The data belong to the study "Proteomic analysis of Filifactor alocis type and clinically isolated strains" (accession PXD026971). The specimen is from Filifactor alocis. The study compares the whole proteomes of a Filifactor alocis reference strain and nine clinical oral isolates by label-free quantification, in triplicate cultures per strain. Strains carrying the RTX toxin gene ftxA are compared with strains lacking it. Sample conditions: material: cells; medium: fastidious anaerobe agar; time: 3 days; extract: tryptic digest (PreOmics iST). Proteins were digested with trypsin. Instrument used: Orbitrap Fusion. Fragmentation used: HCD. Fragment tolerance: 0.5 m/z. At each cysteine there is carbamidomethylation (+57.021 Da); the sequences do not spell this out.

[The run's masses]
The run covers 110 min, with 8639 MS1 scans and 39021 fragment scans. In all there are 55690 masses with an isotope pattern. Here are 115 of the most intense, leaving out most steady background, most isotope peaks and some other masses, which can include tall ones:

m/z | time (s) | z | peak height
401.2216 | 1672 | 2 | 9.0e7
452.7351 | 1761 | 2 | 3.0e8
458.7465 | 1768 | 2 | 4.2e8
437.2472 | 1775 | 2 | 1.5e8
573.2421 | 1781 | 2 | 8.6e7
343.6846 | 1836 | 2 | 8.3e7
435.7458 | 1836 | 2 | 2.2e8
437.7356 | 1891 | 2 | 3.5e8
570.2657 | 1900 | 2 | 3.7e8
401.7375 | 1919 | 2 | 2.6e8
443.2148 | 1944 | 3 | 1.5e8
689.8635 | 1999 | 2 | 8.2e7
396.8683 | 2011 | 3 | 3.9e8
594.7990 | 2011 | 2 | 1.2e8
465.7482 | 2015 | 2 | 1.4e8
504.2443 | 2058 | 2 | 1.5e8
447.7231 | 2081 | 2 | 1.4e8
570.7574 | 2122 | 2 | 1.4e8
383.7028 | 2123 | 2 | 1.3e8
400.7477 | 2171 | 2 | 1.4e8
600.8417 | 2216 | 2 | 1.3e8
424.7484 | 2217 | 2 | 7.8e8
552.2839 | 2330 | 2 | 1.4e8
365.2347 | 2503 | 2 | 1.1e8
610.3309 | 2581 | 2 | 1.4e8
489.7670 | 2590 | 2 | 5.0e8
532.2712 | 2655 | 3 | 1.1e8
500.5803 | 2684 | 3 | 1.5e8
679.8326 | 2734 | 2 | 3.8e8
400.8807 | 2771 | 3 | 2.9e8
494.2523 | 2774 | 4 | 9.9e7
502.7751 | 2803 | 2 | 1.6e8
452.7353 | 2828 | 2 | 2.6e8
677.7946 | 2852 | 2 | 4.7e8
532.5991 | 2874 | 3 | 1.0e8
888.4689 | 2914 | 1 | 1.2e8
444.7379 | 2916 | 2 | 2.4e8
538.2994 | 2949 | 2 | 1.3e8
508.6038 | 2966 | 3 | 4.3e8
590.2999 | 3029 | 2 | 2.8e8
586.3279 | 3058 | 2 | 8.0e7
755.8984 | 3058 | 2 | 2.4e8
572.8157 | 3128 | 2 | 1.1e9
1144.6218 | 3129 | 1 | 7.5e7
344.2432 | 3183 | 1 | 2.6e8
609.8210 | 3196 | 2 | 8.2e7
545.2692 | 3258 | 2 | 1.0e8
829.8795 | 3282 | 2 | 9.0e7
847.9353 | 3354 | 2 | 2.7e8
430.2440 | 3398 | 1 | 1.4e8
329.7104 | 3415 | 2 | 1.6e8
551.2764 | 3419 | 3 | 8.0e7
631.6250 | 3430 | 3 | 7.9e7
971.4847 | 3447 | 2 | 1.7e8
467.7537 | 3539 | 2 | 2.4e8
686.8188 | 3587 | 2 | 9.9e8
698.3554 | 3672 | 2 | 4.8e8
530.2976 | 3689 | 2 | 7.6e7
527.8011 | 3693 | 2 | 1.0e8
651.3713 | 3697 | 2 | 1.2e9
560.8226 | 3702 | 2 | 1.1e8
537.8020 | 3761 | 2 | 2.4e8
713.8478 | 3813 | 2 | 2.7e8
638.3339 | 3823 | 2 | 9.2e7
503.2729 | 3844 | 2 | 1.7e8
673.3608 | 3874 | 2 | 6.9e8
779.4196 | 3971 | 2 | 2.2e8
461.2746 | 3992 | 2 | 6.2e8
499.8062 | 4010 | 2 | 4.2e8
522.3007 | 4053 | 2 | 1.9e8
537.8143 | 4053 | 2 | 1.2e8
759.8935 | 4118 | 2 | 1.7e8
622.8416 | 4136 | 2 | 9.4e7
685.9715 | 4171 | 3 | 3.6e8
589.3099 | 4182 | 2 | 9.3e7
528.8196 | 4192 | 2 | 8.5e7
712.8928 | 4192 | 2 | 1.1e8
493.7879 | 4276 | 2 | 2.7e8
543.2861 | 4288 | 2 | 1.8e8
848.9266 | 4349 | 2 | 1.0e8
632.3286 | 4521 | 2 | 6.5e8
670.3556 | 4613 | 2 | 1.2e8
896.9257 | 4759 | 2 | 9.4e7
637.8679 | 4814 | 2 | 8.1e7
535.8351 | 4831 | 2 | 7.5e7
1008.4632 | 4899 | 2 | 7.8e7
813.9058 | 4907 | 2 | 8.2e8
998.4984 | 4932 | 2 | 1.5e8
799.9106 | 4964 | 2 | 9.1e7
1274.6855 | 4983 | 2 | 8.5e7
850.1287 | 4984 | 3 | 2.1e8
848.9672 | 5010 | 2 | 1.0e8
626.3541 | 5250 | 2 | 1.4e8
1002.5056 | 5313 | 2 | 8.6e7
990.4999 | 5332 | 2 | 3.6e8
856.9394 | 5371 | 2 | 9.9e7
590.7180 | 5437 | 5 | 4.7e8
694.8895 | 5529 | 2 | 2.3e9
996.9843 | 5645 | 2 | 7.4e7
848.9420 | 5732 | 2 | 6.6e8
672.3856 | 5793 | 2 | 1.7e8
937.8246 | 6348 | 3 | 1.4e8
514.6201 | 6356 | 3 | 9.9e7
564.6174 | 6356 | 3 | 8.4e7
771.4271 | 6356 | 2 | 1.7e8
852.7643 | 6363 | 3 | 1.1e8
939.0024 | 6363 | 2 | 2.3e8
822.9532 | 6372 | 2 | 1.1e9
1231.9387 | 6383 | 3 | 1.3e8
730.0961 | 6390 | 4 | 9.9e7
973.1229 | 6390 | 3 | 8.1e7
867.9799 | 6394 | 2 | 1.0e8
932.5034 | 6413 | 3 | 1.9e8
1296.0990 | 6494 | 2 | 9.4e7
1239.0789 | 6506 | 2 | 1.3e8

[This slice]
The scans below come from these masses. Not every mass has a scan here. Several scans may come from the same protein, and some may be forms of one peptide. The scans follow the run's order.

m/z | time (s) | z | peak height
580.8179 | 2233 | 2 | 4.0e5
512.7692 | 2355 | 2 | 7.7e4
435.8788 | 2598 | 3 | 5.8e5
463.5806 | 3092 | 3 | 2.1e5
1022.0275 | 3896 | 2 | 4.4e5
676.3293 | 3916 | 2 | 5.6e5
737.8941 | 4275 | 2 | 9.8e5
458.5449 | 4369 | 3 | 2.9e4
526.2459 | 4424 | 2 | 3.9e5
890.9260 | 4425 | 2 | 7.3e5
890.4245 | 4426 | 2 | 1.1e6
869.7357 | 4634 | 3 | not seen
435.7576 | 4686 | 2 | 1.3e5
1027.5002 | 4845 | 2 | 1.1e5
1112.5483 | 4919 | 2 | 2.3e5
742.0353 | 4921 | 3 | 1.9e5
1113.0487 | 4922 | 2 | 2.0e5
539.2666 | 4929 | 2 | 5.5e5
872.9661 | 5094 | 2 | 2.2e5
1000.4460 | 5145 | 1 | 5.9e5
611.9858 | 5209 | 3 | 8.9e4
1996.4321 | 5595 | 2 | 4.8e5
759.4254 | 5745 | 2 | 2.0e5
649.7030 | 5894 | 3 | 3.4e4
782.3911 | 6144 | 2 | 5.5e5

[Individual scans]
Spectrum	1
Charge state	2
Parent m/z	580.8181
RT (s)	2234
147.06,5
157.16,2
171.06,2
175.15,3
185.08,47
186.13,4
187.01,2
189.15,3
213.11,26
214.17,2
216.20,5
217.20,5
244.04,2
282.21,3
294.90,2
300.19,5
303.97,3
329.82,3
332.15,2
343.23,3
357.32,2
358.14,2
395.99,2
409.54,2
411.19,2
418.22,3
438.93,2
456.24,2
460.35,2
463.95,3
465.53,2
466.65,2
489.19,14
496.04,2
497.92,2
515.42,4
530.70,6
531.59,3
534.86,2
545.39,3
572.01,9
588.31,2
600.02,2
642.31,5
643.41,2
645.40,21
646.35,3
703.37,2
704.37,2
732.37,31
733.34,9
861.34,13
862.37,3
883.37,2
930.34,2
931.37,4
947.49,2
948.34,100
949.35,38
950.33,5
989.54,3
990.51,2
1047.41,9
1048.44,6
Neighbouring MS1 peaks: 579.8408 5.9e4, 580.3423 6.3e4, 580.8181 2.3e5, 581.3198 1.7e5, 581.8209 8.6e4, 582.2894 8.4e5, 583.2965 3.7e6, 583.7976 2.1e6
Marked peaks: 175.15 (y1), 418.22 (y4), 489.19 (y5), 588.31 (y6), 645.40 (y7), 732.37 (y8), 861.34 (y9), 948.34 (y10), 1047.41 (y11), 213.11 (b2), 300.19 (b3), 157.16 (y1-H2O), 930.34 (y10-H2O), 931.37 (y10-NH3), 282.21 (b3-H2O), 411.19 (b4-H2O), 185.08 (a2), 572.01 (precursor-H2O++), 646.35 (y7 isotope), 733.34 (y8 isotope), 862.37 (y9 isotope), 949.35 (y10 isotope), 1048.44 (y11 isotope)
What it could be:
1. IVSESGVASGVR (0.99)

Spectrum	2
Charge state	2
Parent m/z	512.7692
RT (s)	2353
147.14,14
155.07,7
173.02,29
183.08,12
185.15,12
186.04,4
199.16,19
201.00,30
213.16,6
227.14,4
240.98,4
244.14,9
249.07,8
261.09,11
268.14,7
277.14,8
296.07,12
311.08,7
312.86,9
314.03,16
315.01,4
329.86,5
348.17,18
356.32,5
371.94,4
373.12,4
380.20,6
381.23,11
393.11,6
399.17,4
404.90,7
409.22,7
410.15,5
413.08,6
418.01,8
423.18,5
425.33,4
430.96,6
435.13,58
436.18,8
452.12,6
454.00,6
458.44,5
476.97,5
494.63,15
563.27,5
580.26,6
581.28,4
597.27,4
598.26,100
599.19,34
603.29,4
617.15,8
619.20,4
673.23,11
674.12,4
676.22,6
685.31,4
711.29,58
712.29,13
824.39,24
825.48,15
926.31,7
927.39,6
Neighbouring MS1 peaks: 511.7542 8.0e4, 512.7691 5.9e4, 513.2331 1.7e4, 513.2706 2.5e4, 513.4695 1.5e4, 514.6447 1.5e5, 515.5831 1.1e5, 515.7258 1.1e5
Marked peaks: 147.14 (y1), 261.09 (y2), 348.17 (y3), 435.13 (y4), 598.26 (y5), 711.29 (y6), 824.39 (y7), 201.00 (b2), 314.03 (b3), 244.14 (y2-NH3), 580.26 (y5-H2O), 183.08 (b2-H2O), 296.07 (b3-H2O), 409.22 (b4-H2O), 173.02 (a2), 399.17 (a4), 436.18 (y4 isotope), 599.19 (y5 isotope), 712.29 (y6 isotope), 825.48 (y7 isotope)
What it could be:
1. EALLYSSNK (0.99)

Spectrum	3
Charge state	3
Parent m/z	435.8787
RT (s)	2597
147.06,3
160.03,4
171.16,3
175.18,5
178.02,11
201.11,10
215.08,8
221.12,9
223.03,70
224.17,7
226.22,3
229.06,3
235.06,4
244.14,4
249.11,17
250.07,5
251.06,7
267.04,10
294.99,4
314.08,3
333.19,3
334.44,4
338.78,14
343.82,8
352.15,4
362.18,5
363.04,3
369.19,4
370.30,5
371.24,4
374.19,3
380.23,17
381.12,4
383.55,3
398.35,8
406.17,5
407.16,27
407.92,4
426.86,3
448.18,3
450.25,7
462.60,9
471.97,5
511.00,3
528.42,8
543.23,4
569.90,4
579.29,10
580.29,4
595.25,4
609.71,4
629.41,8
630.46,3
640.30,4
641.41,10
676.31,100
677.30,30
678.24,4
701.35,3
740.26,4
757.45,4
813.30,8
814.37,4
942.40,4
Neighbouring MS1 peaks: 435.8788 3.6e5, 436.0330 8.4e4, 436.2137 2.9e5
Marked peaks: 175.18 (y1), 450.25 (y3), 579.29 (y4), 676.31 (y5), 338.78 (y5++), 813.30 (y6), 942.40 (y7), 528.42 (y8++), 251.06 (b2), 462.60 (y7-H2O++), 223.03 (a2), 407.16 (y6++ or y9+++), 580.29 (y4 isotope), 677.30 (y5 isotope), 814.37 (y6 isotope)
What it could be:
1. SYLEHPEFQR (0.99)

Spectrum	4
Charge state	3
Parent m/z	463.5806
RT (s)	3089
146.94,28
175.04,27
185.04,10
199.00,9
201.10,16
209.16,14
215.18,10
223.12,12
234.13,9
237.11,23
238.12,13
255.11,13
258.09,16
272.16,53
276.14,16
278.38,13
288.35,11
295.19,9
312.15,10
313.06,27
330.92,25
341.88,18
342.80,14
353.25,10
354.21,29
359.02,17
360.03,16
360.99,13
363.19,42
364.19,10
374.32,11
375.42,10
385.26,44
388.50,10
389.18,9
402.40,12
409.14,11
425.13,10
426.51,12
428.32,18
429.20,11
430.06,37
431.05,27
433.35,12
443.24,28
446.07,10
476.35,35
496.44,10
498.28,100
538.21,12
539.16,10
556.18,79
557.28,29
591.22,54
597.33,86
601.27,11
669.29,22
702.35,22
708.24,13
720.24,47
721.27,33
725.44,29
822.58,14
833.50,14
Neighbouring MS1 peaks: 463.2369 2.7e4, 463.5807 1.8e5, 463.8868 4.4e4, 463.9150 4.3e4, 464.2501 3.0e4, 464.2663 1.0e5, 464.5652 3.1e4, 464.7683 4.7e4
Marked peaks: 146.94 (y1), 276.14 (y2), 363.19 (y3), 476.35 (y4), 591.22 (y5), 720.24 (y6), 833.50 (y7), 443.24 (b4), 556.18 (b5), 669.29 (b6), 258.09 (y2-H2O), 425.13 (b4-H2O), 538.21 (b5-H2O), 364.19 (y3 isotope)
What it could be:
1. KQEGLLEDLSEK (0.99)

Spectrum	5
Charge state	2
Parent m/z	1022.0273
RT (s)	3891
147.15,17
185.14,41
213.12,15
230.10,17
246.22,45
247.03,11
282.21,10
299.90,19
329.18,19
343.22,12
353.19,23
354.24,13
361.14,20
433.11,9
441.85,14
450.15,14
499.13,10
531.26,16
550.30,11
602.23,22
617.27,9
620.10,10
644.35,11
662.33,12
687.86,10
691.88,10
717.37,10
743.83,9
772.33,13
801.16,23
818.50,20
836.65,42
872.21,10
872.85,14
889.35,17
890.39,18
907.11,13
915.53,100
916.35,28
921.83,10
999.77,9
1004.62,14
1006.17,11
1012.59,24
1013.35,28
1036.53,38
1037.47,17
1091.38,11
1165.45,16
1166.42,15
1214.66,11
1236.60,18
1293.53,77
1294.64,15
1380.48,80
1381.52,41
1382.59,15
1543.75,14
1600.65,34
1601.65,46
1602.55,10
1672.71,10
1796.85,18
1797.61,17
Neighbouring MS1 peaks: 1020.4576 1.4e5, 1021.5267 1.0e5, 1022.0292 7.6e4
Marked peaks: no assignments
What it could be: unidentified

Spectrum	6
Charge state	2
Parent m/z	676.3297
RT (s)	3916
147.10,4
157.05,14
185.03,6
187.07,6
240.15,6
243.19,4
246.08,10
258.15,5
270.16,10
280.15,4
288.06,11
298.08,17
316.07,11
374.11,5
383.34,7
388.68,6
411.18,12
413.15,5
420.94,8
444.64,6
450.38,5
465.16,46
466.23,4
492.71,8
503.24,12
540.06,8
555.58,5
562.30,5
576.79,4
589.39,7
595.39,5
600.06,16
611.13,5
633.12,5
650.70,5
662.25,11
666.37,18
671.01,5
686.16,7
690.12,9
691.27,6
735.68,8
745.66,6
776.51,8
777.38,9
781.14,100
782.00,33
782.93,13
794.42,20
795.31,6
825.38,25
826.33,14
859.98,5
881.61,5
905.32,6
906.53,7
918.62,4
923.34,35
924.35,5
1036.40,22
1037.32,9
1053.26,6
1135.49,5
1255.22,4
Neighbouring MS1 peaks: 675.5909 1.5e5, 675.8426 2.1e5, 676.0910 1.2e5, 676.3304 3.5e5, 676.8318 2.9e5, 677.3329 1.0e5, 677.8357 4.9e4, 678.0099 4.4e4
Marked peaks: 147.10 (y1), 246.08 (y2), 374.11 (y3), 503.24 (y4), 666.37 (y5), 794.42 (y6), 923.34 (y7), 1036.40 (y8), 316.07 (b2), 686.16 (b5), 777.38 (y6-NH3), 905.32 (y7-H2O), 298.08 (b2-H2O), 411.18 (b3-H2O), 540.06 (b4-H2O), 288.06 (a2), 795.31 (y6 isotope), 924.35 (y7 isotope), 1037.32 (y8 isotope)
What it could be:
1. EWLEQYEQVK (0.99)

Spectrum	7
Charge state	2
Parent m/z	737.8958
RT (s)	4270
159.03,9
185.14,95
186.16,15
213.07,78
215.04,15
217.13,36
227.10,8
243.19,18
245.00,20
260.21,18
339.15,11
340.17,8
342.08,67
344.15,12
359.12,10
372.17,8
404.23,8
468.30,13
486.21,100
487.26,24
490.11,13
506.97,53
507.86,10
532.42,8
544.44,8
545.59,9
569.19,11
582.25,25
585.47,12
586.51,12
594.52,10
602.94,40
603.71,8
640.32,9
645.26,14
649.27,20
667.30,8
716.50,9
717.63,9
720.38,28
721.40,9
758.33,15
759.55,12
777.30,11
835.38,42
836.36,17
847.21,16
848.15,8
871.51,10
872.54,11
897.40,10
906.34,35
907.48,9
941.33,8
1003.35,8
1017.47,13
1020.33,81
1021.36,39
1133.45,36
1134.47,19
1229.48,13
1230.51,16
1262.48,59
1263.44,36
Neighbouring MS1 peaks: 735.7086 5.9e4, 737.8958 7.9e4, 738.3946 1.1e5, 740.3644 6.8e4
Marked peaks: 260.21 (y2), 486.21 (y4), 649.27 (y5), 720.38 (y6), 835.38 (y7), 906.34 (y8), 1020.33 (y9), 1133.45 (y10), 1262.48 (y11), 213.07 (b2), 342.08 (b3), 569.19 (b5), 640.32 (b6), 372.17 (y3-NH3), 1003.35 (y9-NH3), 185.14 (a2), 487.26 (y4 isotope), 721.40 (y6 isotope), 836.36 (y7 isotope), 907.48 (y8 isotope), 1021.36 (y9 isotope), 1134.47 (y10 isotope), 1263.44 (y11 isotope)
What it could be:
1. VIEINADAYPELK (0.99)

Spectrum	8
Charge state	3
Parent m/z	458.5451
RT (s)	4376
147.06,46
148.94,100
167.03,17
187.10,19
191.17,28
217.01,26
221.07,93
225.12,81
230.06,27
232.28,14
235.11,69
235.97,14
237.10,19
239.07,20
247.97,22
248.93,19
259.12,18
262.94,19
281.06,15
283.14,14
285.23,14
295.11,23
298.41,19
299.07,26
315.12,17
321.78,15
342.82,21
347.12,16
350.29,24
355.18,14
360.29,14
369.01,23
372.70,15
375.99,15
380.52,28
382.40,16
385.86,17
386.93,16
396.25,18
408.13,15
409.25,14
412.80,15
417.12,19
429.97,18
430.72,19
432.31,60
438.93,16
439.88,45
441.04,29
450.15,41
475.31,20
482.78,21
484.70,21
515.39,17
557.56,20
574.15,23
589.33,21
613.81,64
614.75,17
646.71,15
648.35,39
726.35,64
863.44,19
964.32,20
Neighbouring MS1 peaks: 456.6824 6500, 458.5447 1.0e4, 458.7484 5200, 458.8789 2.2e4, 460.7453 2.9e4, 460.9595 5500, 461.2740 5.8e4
Marked peaks: 147.06 (y1), 247.97 (y2), 450.15 (y4), 726.35 (y6), 863.44 (y7), 432.31 (y7++), 964.32 (y8), 482.78 (y8++), 613.81 (y10++), 648.35 (b5), 230.06 (y2-H2O), 235.11 (a2)
What it could be:
1. FDFTHFEAMTK (0.99)

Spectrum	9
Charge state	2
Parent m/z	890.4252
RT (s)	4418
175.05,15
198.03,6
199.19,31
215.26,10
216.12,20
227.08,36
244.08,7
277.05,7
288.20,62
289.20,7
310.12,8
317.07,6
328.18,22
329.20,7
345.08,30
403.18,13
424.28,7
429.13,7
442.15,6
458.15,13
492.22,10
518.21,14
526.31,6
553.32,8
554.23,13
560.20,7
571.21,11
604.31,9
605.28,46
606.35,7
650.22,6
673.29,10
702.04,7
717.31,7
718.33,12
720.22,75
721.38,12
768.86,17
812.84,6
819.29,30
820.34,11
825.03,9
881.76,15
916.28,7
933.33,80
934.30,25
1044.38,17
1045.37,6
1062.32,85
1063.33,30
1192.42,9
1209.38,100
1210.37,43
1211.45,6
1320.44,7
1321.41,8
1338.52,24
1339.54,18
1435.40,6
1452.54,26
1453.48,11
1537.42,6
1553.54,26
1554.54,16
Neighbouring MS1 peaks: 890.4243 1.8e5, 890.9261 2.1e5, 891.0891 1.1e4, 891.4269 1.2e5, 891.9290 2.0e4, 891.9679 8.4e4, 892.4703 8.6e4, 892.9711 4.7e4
Marked peaks: 175.05 (y1), 288.20 (y2), 403.18 (y3), 518.21 (y4), 605.28 (y5), 720.22 (y6), 819.29 (y7), 933.33 (y8), 1062.32 (y9), 1209.38 (y10), 1338.52 (y11), 1452.54 (y12), 1553.54 (y13), 227.08 (b2), 328.18 (b3), 442.15 (b4), 571.21 (b5), 718.33 (b6), 916.28 (y8-NH3), 458.15 (y8-H2O++), 1044.38 (y9-H2O), 1192.42 (y10-NH3), 1320.44 (y11-H2O), 1321.41 (y11-NH3), 825.03 (y14-H2O++), 310.12 (b3-H2O), 424.28 (b4-H2O), 553.32 (b5-H2O), 554.23 (b5-NH3), 199.19 (a2), 606.35 (y5 isotope), 721.38 (y6 isotope), 820.34 (y7 isotope), 934.30 (y8 isotope), 1063.33 (y9 isotope), 1210.37 (y10 isotope), 1339.54 (y11 isotope), 1453.48 (y12 isotope), 1554.54 (y13 isotope)
What it could be:
1. LLTNEFENVDSDDLR (0.99)

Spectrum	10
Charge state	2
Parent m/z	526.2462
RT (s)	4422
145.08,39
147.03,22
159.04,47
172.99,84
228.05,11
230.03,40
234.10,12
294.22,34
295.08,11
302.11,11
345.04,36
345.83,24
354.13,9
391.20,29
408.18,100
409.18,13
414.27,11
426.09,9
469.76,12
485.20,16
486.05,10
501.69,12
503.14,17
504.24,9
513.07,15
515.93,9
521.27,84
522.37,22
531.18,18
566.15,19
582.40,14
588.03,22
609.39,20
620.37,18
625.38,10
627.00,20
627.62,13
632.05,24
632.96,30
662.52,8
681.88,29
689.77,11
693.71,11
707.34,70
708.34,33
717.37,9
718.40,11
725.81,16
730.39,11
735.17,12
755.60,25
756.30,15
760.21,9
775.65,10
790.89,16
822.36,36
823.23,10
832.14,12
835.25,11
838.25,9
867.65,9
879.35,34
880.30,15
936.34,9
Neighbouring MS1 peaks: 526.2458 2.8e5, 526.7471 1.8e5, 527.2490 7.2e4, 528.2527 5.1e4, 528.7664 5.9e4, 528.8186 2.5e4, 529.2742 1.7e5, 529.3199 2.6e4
Marked peaks: 147.03 (y1), 294.22 (y2), 408.18 (y3), 521.27 (y4), 707.34 (y5), 354.13 (y5++), 822.36 (y6), 879.35 (y7), 936.34 (y8), 172.99 (b2), 230.03 (b3), 345.04 (b4), 531.18 (b5), 391.20 (y3-NH3), 513.07 (b5-H2O), 145.08 (a2), 159.04 (imm. W), 409.18 (y3 isotope), 522.37 (y4 isotope), 708.34 (y5 isotope), 823.23 (y6 isotope), 880.30 (y7 isotope)
What it could be:
1. DGGDWINFK (0.99)

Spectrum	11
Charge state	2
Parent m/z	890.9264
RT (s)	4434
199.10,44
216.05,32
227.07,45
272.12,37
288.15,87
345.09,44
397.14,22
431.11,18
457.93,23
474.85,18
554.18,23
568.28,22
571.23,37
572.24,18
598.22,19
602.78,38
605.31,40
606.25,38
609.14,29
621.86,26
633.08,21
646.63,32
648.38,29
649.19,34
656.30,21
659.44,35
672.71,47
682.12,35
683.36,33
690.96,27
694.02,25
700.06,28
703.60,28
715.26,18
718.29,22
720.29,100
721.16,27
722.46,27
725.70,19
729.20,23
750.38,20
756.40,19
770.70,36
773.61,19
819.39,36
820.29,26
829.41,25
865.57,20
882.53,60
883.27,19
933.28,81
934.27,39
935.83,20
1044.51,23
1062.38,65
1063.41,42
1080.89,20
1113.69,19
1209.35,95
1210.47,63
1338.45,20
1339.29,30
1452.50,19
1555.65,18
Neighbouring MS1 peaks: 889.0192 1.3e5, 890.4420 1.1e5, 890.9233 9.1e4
Marked peaks: 288.15 (y2), 720.29 (y6), 819.39 (y7), 933.28 (y8), 1062.38 (y9), 1209.35 (y10), 1338.45 (y11), 1452.50 (y12), 227.07 (b2), 571.23 (b5), 718.29 (b6), 554.18 (b5-NH3), 829.41 (b7-H2O), 199.10 (a2), 605.31 (y5 or y10++), 572.24 (b5 isotope), 721.16 (y6 isotope), 934.27 (y8 isotope), 1063.41 (y9 isotope), 1210.47 (y10 isotope)
What it could be:
1. LLTNEFENVDSDDLR as its M+1 isotope (0.99)

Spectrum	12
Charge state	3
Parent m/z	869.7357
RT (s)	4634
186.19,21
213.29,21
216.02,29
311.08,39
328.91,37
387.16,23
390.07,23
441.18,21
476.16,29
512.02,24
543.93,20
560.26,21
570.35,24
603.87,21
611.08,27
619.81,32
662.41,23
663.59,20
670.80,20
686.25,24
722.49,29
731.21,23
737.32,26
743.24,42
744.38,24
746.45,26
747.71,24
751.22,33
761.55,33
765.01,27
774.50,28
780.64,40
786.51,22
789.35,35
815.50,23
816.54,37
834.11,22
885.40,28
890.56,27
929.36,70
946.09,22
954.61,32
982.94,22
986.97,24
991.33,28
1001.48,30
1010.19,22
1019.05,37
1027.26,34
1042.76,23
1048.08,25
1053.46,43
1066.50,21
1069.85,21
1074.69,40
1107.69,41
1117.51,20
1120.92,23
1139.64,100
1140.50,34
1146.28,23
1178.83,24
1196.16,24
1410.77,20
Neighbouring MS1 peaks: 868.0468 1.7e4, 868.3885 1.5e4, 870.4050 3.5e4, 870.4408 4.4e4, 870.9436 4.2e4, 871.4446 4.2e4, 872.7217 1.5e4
Marked peaks: 789.35 (y7), 543.93 (y9++), 441.18 (y11+++), 774.50 (y13++), 954.61 (y16++), 1019.05 (y17++), 722.49 (y18+++), 1139.64 (y19++), 1196.16 (y20++), 216.02 (b2), 328.91 (b3), 570.35 (b5), 311.08 (b3-H2O), 1107.69 (b19-H2O++)
What it could be:
1. NTILQENMDNIM(+15.99)SHCIDVSDLK as its M+1 isotope (0.45)
2. NTILQENM(+15.99)DNIMSHCIDVSDLK as its M+1 isotope (0.10)
3. something unlisted (0.45)
The site of the modification is ambiguous.

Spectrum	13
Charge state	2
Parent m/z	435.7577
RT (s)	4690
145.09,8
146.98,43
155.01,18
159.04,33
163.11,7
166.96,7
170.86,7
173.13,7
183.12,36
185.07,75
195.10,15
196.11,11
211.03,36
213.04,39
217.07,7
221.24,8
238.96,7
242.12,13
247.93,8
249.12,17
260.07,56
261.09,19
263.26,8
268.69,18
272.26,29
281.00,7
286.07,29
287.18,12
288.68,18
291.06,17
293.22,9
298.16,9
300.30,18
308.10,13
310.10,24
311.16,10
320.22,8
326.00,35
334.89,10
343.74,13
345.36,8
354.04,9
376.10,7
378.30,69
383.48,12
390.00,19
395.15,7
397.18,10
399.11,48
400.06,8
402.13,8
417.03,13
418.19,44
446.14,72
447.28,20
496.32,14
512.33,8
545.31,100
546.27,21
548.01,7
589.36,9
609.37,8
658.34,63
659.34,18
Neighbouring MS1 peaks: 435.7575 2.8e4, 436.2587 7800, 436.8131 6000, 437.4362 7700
Marked peaks: 146.98 (y1), 260.07 (y2), 446.14 (y3), 545.31 (y4), 658.34 (y5), 378.30 (y6++), 213.04 (b2), 326.00 (b3), 242.12 (y2-H2O), 308.10 (b3-H2O), 185.07 (a2), 298.16 (a3), 159.04 (imm. W), 447.28 (y3 isotope), 546.27 (y4 isotope), 659.34 (y5 isotope)
What it could be:
1. DPLVWLK (0.99)

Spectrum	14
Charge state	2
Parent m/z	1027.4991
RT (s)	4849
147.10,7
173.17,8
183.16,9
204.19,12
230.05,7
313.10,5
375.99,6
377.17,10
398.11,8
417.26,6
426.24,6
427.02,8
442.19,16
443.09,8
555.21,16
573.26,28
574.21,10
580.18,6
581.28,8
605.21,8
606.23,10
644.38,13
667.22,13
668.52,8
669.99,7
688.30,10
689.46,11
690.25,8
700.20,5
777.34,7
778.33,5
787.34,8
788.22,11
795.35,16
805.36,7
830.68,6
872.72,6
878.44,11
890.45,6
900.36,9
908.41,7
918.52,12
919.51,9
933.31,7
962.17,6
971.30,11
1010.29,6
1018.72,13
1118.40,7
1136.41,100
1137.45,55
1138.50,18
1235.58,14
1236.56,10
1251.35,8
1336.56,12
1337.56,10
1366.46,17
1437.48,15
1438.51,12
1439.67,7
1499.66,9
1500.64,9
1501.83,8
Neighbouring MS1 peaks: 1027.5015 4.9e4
Marked peaks: 147.10 (y1), 204.19 (y2), 580.18 (y6), 667.22 (y7), 795.35 (y8), 908.41 (y9), 1136.41 (y11), 1235.58 (y12), 1336.56 (y13), 1499.66 (y14), 426.24 (b4), 555.21 (b5), 918.52 (b8), 777.34 (y8-H2O), 1118.40 (y11-H2O), 700.20 (b6-H2O), 900.36 (b8-H2O), 183.16 (a2), 398.11 (a4), 1018.72 (precursor-H2O++), 919.51 (b8 isotope), 1137.45 (y11 isotope), 1236.56 (y12 isotope), 1337.56 (y13 isotope), 1500.64 (y14 isotope)
What it could be:
1. IPNTEYTVPMIQSGFGDGK (0.99)

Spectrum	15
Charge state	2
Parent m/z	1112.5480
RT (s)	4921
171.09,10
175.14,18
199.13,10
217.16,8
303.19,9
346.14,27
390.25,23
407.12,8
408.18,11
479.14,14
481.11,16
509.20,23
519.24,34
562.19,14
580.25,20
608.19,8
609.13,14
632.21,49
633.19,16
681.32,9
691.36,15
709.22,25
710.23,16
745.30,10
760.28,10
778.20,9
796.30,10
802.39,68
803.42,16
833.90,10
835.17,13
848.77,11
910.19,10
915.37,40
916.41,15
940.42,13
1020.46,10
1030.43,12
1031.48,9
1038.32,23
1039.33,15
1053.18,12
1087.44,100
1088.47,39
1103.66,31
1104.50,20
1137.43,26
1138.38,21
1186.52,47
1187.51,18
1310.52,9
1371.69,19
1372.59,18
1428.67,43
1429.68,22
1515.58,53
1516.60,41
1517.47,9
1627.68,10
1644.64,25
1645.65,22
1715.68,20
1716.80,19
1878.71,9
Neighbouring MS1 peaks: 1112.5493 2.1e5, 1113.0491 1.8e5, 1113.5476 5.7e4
Marked peaks: 175.14 (y1), 303.19 (y2), 390.25 (y3), 519.24 (y4), 632.21 (y5), 745.30 (y6), 802.39 (y7), 915.37 (y8), 1030.43 (y9), 1087.44 (y10), 1186.52 (y11), 1371.69 (y13), 1428.67 (y14), 1515.58 (y15), 1644.64 (y16), 1715.68 (y17), 1878.71 (y18), 199.13 (b2), 346.14 (b3), 509.20 (b4), 580.25 (b5), 709.22 (b6), 796.30 (b7), 910.19 (b9), 1038.32 (b10), 1137.43 (b11), 1627.68 (y16-NH3), 562.19 (b5-H2O), 691.36 (b6-H2O), 778.20 (b7-H2O), 835.17 (b8-H2O), 1020.46 (b10-H2O), 171.09 (a2), 481.11 (a4), 681.32 (a6), 1103.66 (precursor-H2O++), 633.19 (y5 isotope), 803.42 (y7 isotope), 916.41 (y8 isotope), 1031.48 (y9 isotope), 1039.33 (b10 isotope), 1088.47 (y10 isotope), 1138.38 (b11 isotope), 1187.51 (y11 isotope), 1372.59 (y13 isotope), 1429.68 (y14 isotope), 1516.60 (y15 isotope), 1645.65 (y16 isotope), 1716.80 (y17 isotope)
What it could be:
1. TPFYAESGGQVGDIGILESQR (0.99)

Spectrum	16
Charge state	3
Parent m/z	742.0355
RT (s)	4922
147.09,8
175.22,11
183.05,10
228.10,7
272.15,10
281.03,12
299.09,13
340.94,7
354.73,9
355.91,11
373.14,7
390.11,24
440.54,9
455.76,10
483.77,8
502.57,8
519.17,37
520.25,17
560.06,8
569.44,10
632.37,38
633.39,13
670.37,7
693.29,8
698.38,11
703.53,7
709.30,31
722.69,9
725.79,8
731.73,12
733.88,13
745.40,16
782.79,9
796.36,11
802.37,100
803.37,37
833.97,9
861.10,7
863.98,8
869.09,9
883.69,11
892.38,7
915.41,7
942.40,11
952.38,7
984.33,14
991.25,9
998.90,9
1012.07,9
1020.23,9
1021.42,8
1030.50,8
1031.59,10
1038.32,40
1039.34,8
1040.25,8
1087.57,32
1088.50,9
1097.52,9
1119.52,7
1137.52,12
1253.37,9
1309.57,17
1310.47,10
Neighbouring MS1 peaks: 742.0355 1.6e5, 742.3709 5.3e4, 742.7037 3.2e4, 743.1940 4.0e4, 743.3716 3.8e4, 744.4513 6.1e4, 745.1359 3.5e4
Same neutral mass as scan 15, at another charge and at about the same time. The peaks in common include that scan's y3, y4, y5, y6, y7, y8, y9 and y10.
Marked peaks: 175.22 (y1), 390.11 (y3), 519.17 (y4), 632.37 (y5), 745.40 (y6), 802.37 (y7), 915.41 (y8), 1030.50 (y9), 1087.57 (y10), 709.30 (b6), 796.36 (b7), 1038.32 (b10), 1137.52 (b11), 569.44 (b11++), 1309.57 (b13), 892.38 (b9-H2O), 1119.52 (b11-H2O), 952.38 (b19-H2O++), 633.39 (y5 isotope), 803.37 (y7 isotope), 1039.34 (b10 isotope), 1088.50 (y10 isotope), 1310.47 (b13 isotope)
What it could be:
1. TPFYAESGGQVGDIGILESQR (0.99)

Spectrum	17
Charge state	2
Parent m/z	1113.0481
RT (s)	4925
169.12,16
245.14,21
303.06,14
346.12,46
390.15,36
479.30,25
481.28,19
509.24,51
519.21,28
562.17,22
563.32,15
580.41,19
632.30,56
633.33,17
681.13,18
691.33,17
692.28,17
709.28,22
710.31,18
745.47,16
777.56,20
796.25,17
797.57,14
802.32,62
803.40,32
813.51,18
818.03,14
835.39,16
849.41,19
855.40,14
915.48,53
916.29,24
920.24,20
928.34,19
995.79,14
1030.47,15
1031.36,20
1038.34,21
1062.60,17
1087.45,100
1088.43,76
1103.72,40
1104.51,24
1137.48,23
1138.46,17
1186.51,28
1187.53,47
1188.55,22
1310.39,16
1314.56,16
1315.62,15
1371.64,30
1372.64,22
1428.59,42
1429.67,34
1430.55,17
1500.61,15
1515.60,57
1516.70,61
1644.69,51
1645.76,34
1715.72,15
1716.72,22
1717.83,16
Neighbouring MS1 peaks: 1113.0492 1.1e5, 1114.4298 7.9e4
Marked peaks: 303.06 (y2), 390.15 (y3), 519.21 (y4), 632.30 (y5), 745.47 (y6), 802.32 (y7), 915.48 (y8), 1030.47 (y9), 1087.45 (y10), 1186.51 (y11), 1314.56 (y12), 1371.64 (y13), 1428.59 (y14), 1515.60 (y15), 1644.69 (y16), 1715.72 (y17), 346.12 (b3), 509.24 (b4), 580.41 (b5), 709.28 (b6), 796.25 (b7), 1038.34 (b10), 1137.48 (b11), 849.41 (y17-H2O++), 562.17 (b5-H2O), 691.33 (b6-H2O), 835.39 (b8-H2O), 481.28 (a4), 1103.72 (precursor-H2O++), 633.33 (y5 isotope), 803.40 (y7 isotope), 916.29 (y8 isotope), 1088.43 (y10 isotope), 1138.46 (b11 isotope), 1315.62 (y12 isotope), 1372.64 (y13 isotope), 1429.67 (y14 isotope), 1516.70 (y15 isotope), 1645.76 (y16 isotope)
What it could be:
1. TPFYAESGGQVGDIGILESQR as its M+1 isotope (0.98)

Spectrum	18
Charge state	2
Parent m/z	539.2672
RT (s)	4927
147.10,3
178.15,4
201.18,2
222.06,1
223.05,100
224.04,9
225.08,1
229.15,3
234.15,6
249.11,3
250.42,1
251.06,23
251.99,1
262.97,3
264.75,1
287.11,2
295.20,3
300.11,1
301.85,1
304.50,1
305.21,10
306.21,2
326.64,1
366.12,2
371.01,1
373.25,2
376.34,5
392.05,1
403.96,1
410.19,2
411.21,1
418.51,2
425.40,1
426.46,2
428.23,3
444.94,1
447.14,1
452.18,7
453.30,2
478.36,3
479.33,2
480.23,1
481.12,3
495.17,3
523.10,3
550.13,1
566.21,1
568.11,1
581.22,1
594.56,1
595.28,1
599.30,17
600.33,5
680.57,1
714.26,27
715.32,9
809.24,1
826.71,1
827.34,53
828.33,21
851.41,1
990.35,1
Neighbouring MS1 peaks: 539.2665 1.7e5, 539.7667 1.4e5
Marked peaks: 147.10 (y1), 234.15 (y2), 305.21 (y3), 452.18 (y4), 599.30 (y5), 714.26 (y6), 827.34 (y7), 251.06 (b2), 223.05 (a2), 453.30 (y4 isotope), 600.33 (y5 isotope), 715.32 (y6 isotope), 828.33 (y7 isotope)
What it could be:
1. SYLDFFASK (0.99)

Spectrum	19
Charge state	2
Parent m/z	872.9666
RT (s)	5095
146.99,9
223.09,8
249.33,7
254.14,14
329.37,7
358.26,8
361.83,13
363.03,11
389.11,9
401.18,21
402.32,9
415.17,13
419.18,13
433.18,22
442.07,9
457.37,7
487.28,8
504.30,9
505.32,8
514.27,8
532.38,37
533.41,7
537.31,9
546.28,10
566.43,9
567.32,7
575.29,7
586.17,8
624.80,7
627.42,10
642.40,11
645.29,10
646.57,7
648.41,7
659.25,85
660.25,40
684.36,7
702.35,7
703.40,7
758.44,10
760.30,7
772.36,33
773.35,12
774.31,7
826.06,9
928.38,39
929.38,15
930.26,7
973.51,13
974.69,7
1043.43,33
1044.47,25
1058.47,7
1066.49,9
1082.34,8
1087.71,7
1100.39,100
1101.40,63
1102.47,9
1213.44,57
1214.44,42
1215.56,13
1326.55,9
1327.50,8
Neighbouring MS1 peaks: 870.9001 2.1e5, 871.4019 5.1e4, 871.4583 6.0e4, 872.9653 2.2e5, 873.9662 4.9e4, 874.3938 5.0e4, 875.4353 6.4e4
Marked peaks: 659.25 (y6), 772.36 (y7), 928.38 (y9), 1043.43 (y10), 1100.39 (y11), 1213.44 (y12), 1326.55 (y13), 419.18 (b4), 532.38 (b5), 645.29 (b6), 702.35 (b7), 973.51 (b10), 1082.34 (y11-H2O), 254.14 (b3-H2O), 401.18 (b4-H2O), 514.27 (b5-H2O), 627.42 (b6-H2O), 684.36 (b7-H2O), 504.30 (a5), 1058.47 (a11), 533.41 (b5 isotope), 660.25 (y6 isotope), 773.35 (y7 isotope), 929.38 (y9 isotope), 974.69 (b10 isotope), 1044.47 (y10 isotope), 1101.40 (y11 isotope), 1214.44 (y12 isotope), 1327.50 (y13 isotope)
What it could be:
1. AVTFLIGDGVIPSNEGR (0.90)

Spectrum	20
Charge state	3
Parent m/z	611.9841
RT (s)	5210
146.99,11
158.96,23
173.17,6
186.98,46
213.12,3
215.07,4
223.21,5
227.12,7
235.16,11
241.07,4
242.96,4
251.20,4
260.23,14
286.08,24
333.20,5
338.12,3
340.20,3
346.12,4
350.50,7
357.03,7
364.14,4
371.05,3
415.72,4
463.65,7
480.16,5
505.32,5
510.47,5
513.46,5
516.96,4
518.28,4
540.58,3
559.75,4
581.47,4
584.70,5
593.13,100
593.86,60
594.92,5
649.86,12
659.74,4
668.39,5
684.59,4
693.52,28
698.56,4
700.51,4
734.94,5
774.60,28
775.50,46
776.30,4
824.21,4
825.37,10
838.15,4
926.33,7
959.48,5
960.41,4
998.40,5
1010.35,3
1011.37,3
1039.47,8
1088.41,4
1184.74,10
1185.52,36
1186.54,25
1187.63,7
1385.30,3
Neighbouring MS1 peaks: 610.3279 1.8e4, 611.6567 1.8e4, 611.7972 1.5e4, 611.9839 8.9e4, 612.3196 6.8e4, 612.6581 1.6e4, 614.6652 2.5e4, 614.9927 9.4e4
Marked peaks: no assignments
What it could be: no confident match

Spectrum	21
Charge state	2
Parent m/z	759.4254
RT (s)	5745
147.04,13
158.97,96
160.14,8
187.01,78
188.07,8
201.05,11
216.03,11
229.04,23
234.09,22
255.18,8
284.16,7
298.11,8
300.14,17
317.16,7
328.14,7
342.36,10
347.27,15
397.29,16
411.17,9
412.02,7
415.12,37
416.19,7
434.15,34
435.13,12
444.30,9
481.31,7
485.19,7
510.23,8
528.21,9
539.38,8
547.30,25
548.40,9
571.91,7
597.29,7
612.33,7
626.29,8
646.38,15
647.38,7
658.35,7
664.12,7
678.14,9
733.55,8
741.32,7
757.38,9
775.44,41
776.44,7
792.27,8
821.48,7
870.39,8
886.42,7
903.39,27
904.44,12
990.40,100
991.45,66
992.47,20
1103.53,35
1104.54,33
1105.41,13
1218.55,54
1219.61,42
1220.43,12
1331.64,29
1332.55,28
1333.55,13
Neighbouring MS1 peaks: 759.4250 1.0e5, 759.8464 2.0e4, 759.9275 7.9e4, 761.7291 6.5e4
Marked peaks: 147.04 (y1), 234.09 (y2), 347.27 (y3), 434.15 (y4), 547.30 (y5), 646.38 (y6), 775.44 (y7), 903.39 (y8), 990.40 (y9), 1103.53 (y10), 1218.55 (y11), 1331.64 (y12), 187.01 (b2), 300.14 (b3), 415.12 (b4), 528.21 (b5), 216.03 (y2-H2O), 757.38 (y7-H2O), 886.42 (y8-NH3), 510.23 (b5-H2O), 597.29 (b6-H2O), 158.97 (a2), 435.13 (y4 isotope), 548.40 (y5 isotope), 647.38 (y6 isotope), 776.44 (y7 isotope), 904.44 (y8 isotope), 991.45 (y9 isotope), 1219.61 (y11 isotope), 1332.55 (y12 isotope)
What it could be:
1. SVLDLSQEVLSLSK (0.99)

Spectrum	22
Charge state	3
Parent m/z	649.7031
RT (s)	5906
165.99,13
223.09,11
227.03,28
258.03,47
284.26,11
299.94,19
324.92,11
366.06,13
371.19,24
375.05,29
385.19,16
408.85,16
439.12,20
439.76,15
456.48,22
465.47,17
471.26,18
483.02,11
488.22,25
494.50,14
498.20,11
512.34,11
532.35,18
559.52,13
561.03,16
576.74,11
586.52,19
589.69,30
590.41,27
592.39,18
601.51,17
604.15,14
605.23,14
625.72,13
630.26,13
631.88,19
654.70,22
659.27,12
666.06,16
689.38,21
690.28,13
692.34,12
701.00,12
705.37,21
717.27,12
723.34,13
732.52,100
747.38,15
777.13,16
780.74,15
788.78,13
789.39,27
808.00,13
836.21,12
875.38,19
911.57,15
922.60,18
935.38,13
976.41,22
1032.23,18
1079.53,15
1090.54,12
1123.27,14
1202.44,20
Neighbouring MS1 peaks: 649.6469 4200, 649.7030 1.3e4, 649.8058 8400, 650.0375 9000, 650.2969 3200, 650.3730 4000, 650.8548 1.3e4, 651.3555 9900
Marked peaks: 375.05 (y4), 488.22 (y5), 1079.53 (y10), 589.69 (y11++), 654.70 (y12++), 732.52 (y14++), 789.39 (y15++), 258.03 (b3), 371.19 (b4)
What it could be:
1. AGELLGVEVLDHIIIGNGK (0.99)

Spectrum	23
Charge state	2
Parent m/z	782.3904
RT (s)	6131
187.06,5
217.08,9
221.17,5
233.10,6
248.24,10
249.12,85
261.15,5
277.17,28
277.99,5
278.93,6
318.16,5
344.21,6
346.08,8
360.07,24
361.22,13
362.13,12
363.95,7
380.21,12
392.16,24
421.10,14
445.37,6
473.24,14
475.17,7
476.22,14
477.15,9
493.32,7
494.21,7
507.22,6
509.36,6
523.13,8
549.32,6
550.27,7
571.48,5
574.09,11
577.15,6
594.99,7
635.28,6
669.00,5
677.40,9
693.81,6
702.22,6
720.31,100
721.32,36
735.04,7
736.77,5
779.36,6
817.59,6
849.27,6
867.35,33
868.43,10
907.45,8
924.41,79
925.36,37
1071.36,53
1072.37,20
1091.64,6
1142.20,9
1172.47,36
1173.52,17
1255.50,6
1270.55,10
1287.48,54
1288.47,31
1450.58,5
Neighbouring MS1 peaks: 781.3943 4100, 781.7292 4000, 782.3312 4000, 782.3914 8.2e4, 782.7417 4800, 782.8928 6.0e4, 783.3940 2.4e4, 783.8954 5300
Marked peaks: 248.24 (y2), 361.22 (y3), 476.22 (y4), 720.31 (y6), 867.35 (y7), 924.41 (y8), 1071.36 (y9), 1172.47 (y10), 1287.48 (y11), 1450.58 (y12), 277.17 (b2), 392.16 (b3), 344.21 (y3-NH3), 702.22 (y6-H2O), 907.45 (y8-NH3), 1270.55 (y11-NH3), 635.28 (y11-H2O++), 475.17 (b4-H2O), 249.12 (a2), 721.32 (y6 isotope), 868.43 (y7 isotope), 925.36 (y8 isotope), 1072.37 (y9 isotope), 1173.52 (y10 isotope), 1288.47 (y11 isotope)
What it could be:
1. LYDTFGFPFDLTK (0.99)

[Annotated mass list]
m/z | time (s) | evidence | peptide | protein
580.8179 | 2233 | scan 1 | IVSESGVASGVR | alaS
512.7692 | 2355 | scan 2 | EALLYSSNK | radC
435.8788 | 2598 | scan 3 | SYLEHPEFQR | DUF4241 domain-containing protein (D6GSS5)
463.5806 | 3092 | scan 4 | KQEGLLEDLSEK | alaS
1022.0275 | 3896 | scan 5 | not assigned | -
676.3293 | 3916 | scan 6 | EWLEQYEQVK | DUF4241 domain-containing protein (D6GSS5)
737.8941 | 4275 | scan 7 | VIEINADAYPELK | alaS
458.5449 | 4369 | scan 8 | FDFTHFEAMTK | alaS
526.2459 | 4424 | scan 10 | DGGDWINFK | DUF4241 domain-containing protein (D6GSS5)
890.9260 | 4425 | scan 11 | LLTNEFENVDSDDLR as its M+1 isotope | alaS
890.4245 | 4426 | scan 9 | LLTNEFENVDSDDLR | alaS
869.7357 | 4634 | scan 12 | NTILQENMDNIM(+15.99)SHCIDVSDLK as its M+1 isotope (only a guess) | alaS, if the peptide is right
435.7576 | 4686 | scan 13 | DPLVWLK | DUF4241 domain-containing protein (D6GSS5)
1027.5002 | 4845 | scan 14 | IPNTEYTVPMIQSGFGDGK | DUF4241 domain-containing protein (D6GSS5)
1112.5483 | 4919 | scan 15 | TPFYAESGGQVGDIGILESQR | alaS
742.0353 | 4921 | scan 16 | TPFYAESGGQVGDIGILESQR | alaS
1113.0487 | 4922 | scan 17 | TPFYAESGGQVGDIGILESQR as its M+1 isotope | alaS
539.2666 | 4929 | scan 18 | SYLDFFASK | alaS
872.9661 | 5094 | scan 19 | AVTFLIGDGVIPSNEGR | alaS
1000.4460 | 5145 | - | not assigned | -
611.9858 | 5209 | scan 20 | not assigned | -
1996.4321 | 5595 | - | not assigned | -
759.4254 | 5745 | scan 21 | SVLDLSQEVLSLSK | radC
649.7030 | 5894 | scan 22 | AGELLGVEVLDHIIIGNGK | radC
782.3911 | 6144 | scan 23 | LYDTFGFPFDLTK | alaS

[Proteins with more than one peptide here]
- Scans 1, 4, 7, 8, 9, 11, 15, 16, 17, 18, 19 and 23: 9 peptides of Alanine--tRNA ligase (alaS, D6GRR3). These scans cover residues 14-22, 286-302, 334-346, 397-409, 499-519, 600-610, 686-697, 713-724 and 777-791 of its 881 residues. Scan 12 may belong here too.
- Scans 2, 21 and 22: 3 peptides of DNA repair protein RadC (radC, D6GSK0). These scans cover residues 45-58, 163-171 and 199-217 of its 227 residues.
- Scans 3, 6, 10, 13 and 14: 5 peptides of DUF4241 domain-containing protein (HMPREF0389_01162, D6GSS5). These scans cover residues 6-15, 57-63 and 176-213 of its 245 residues.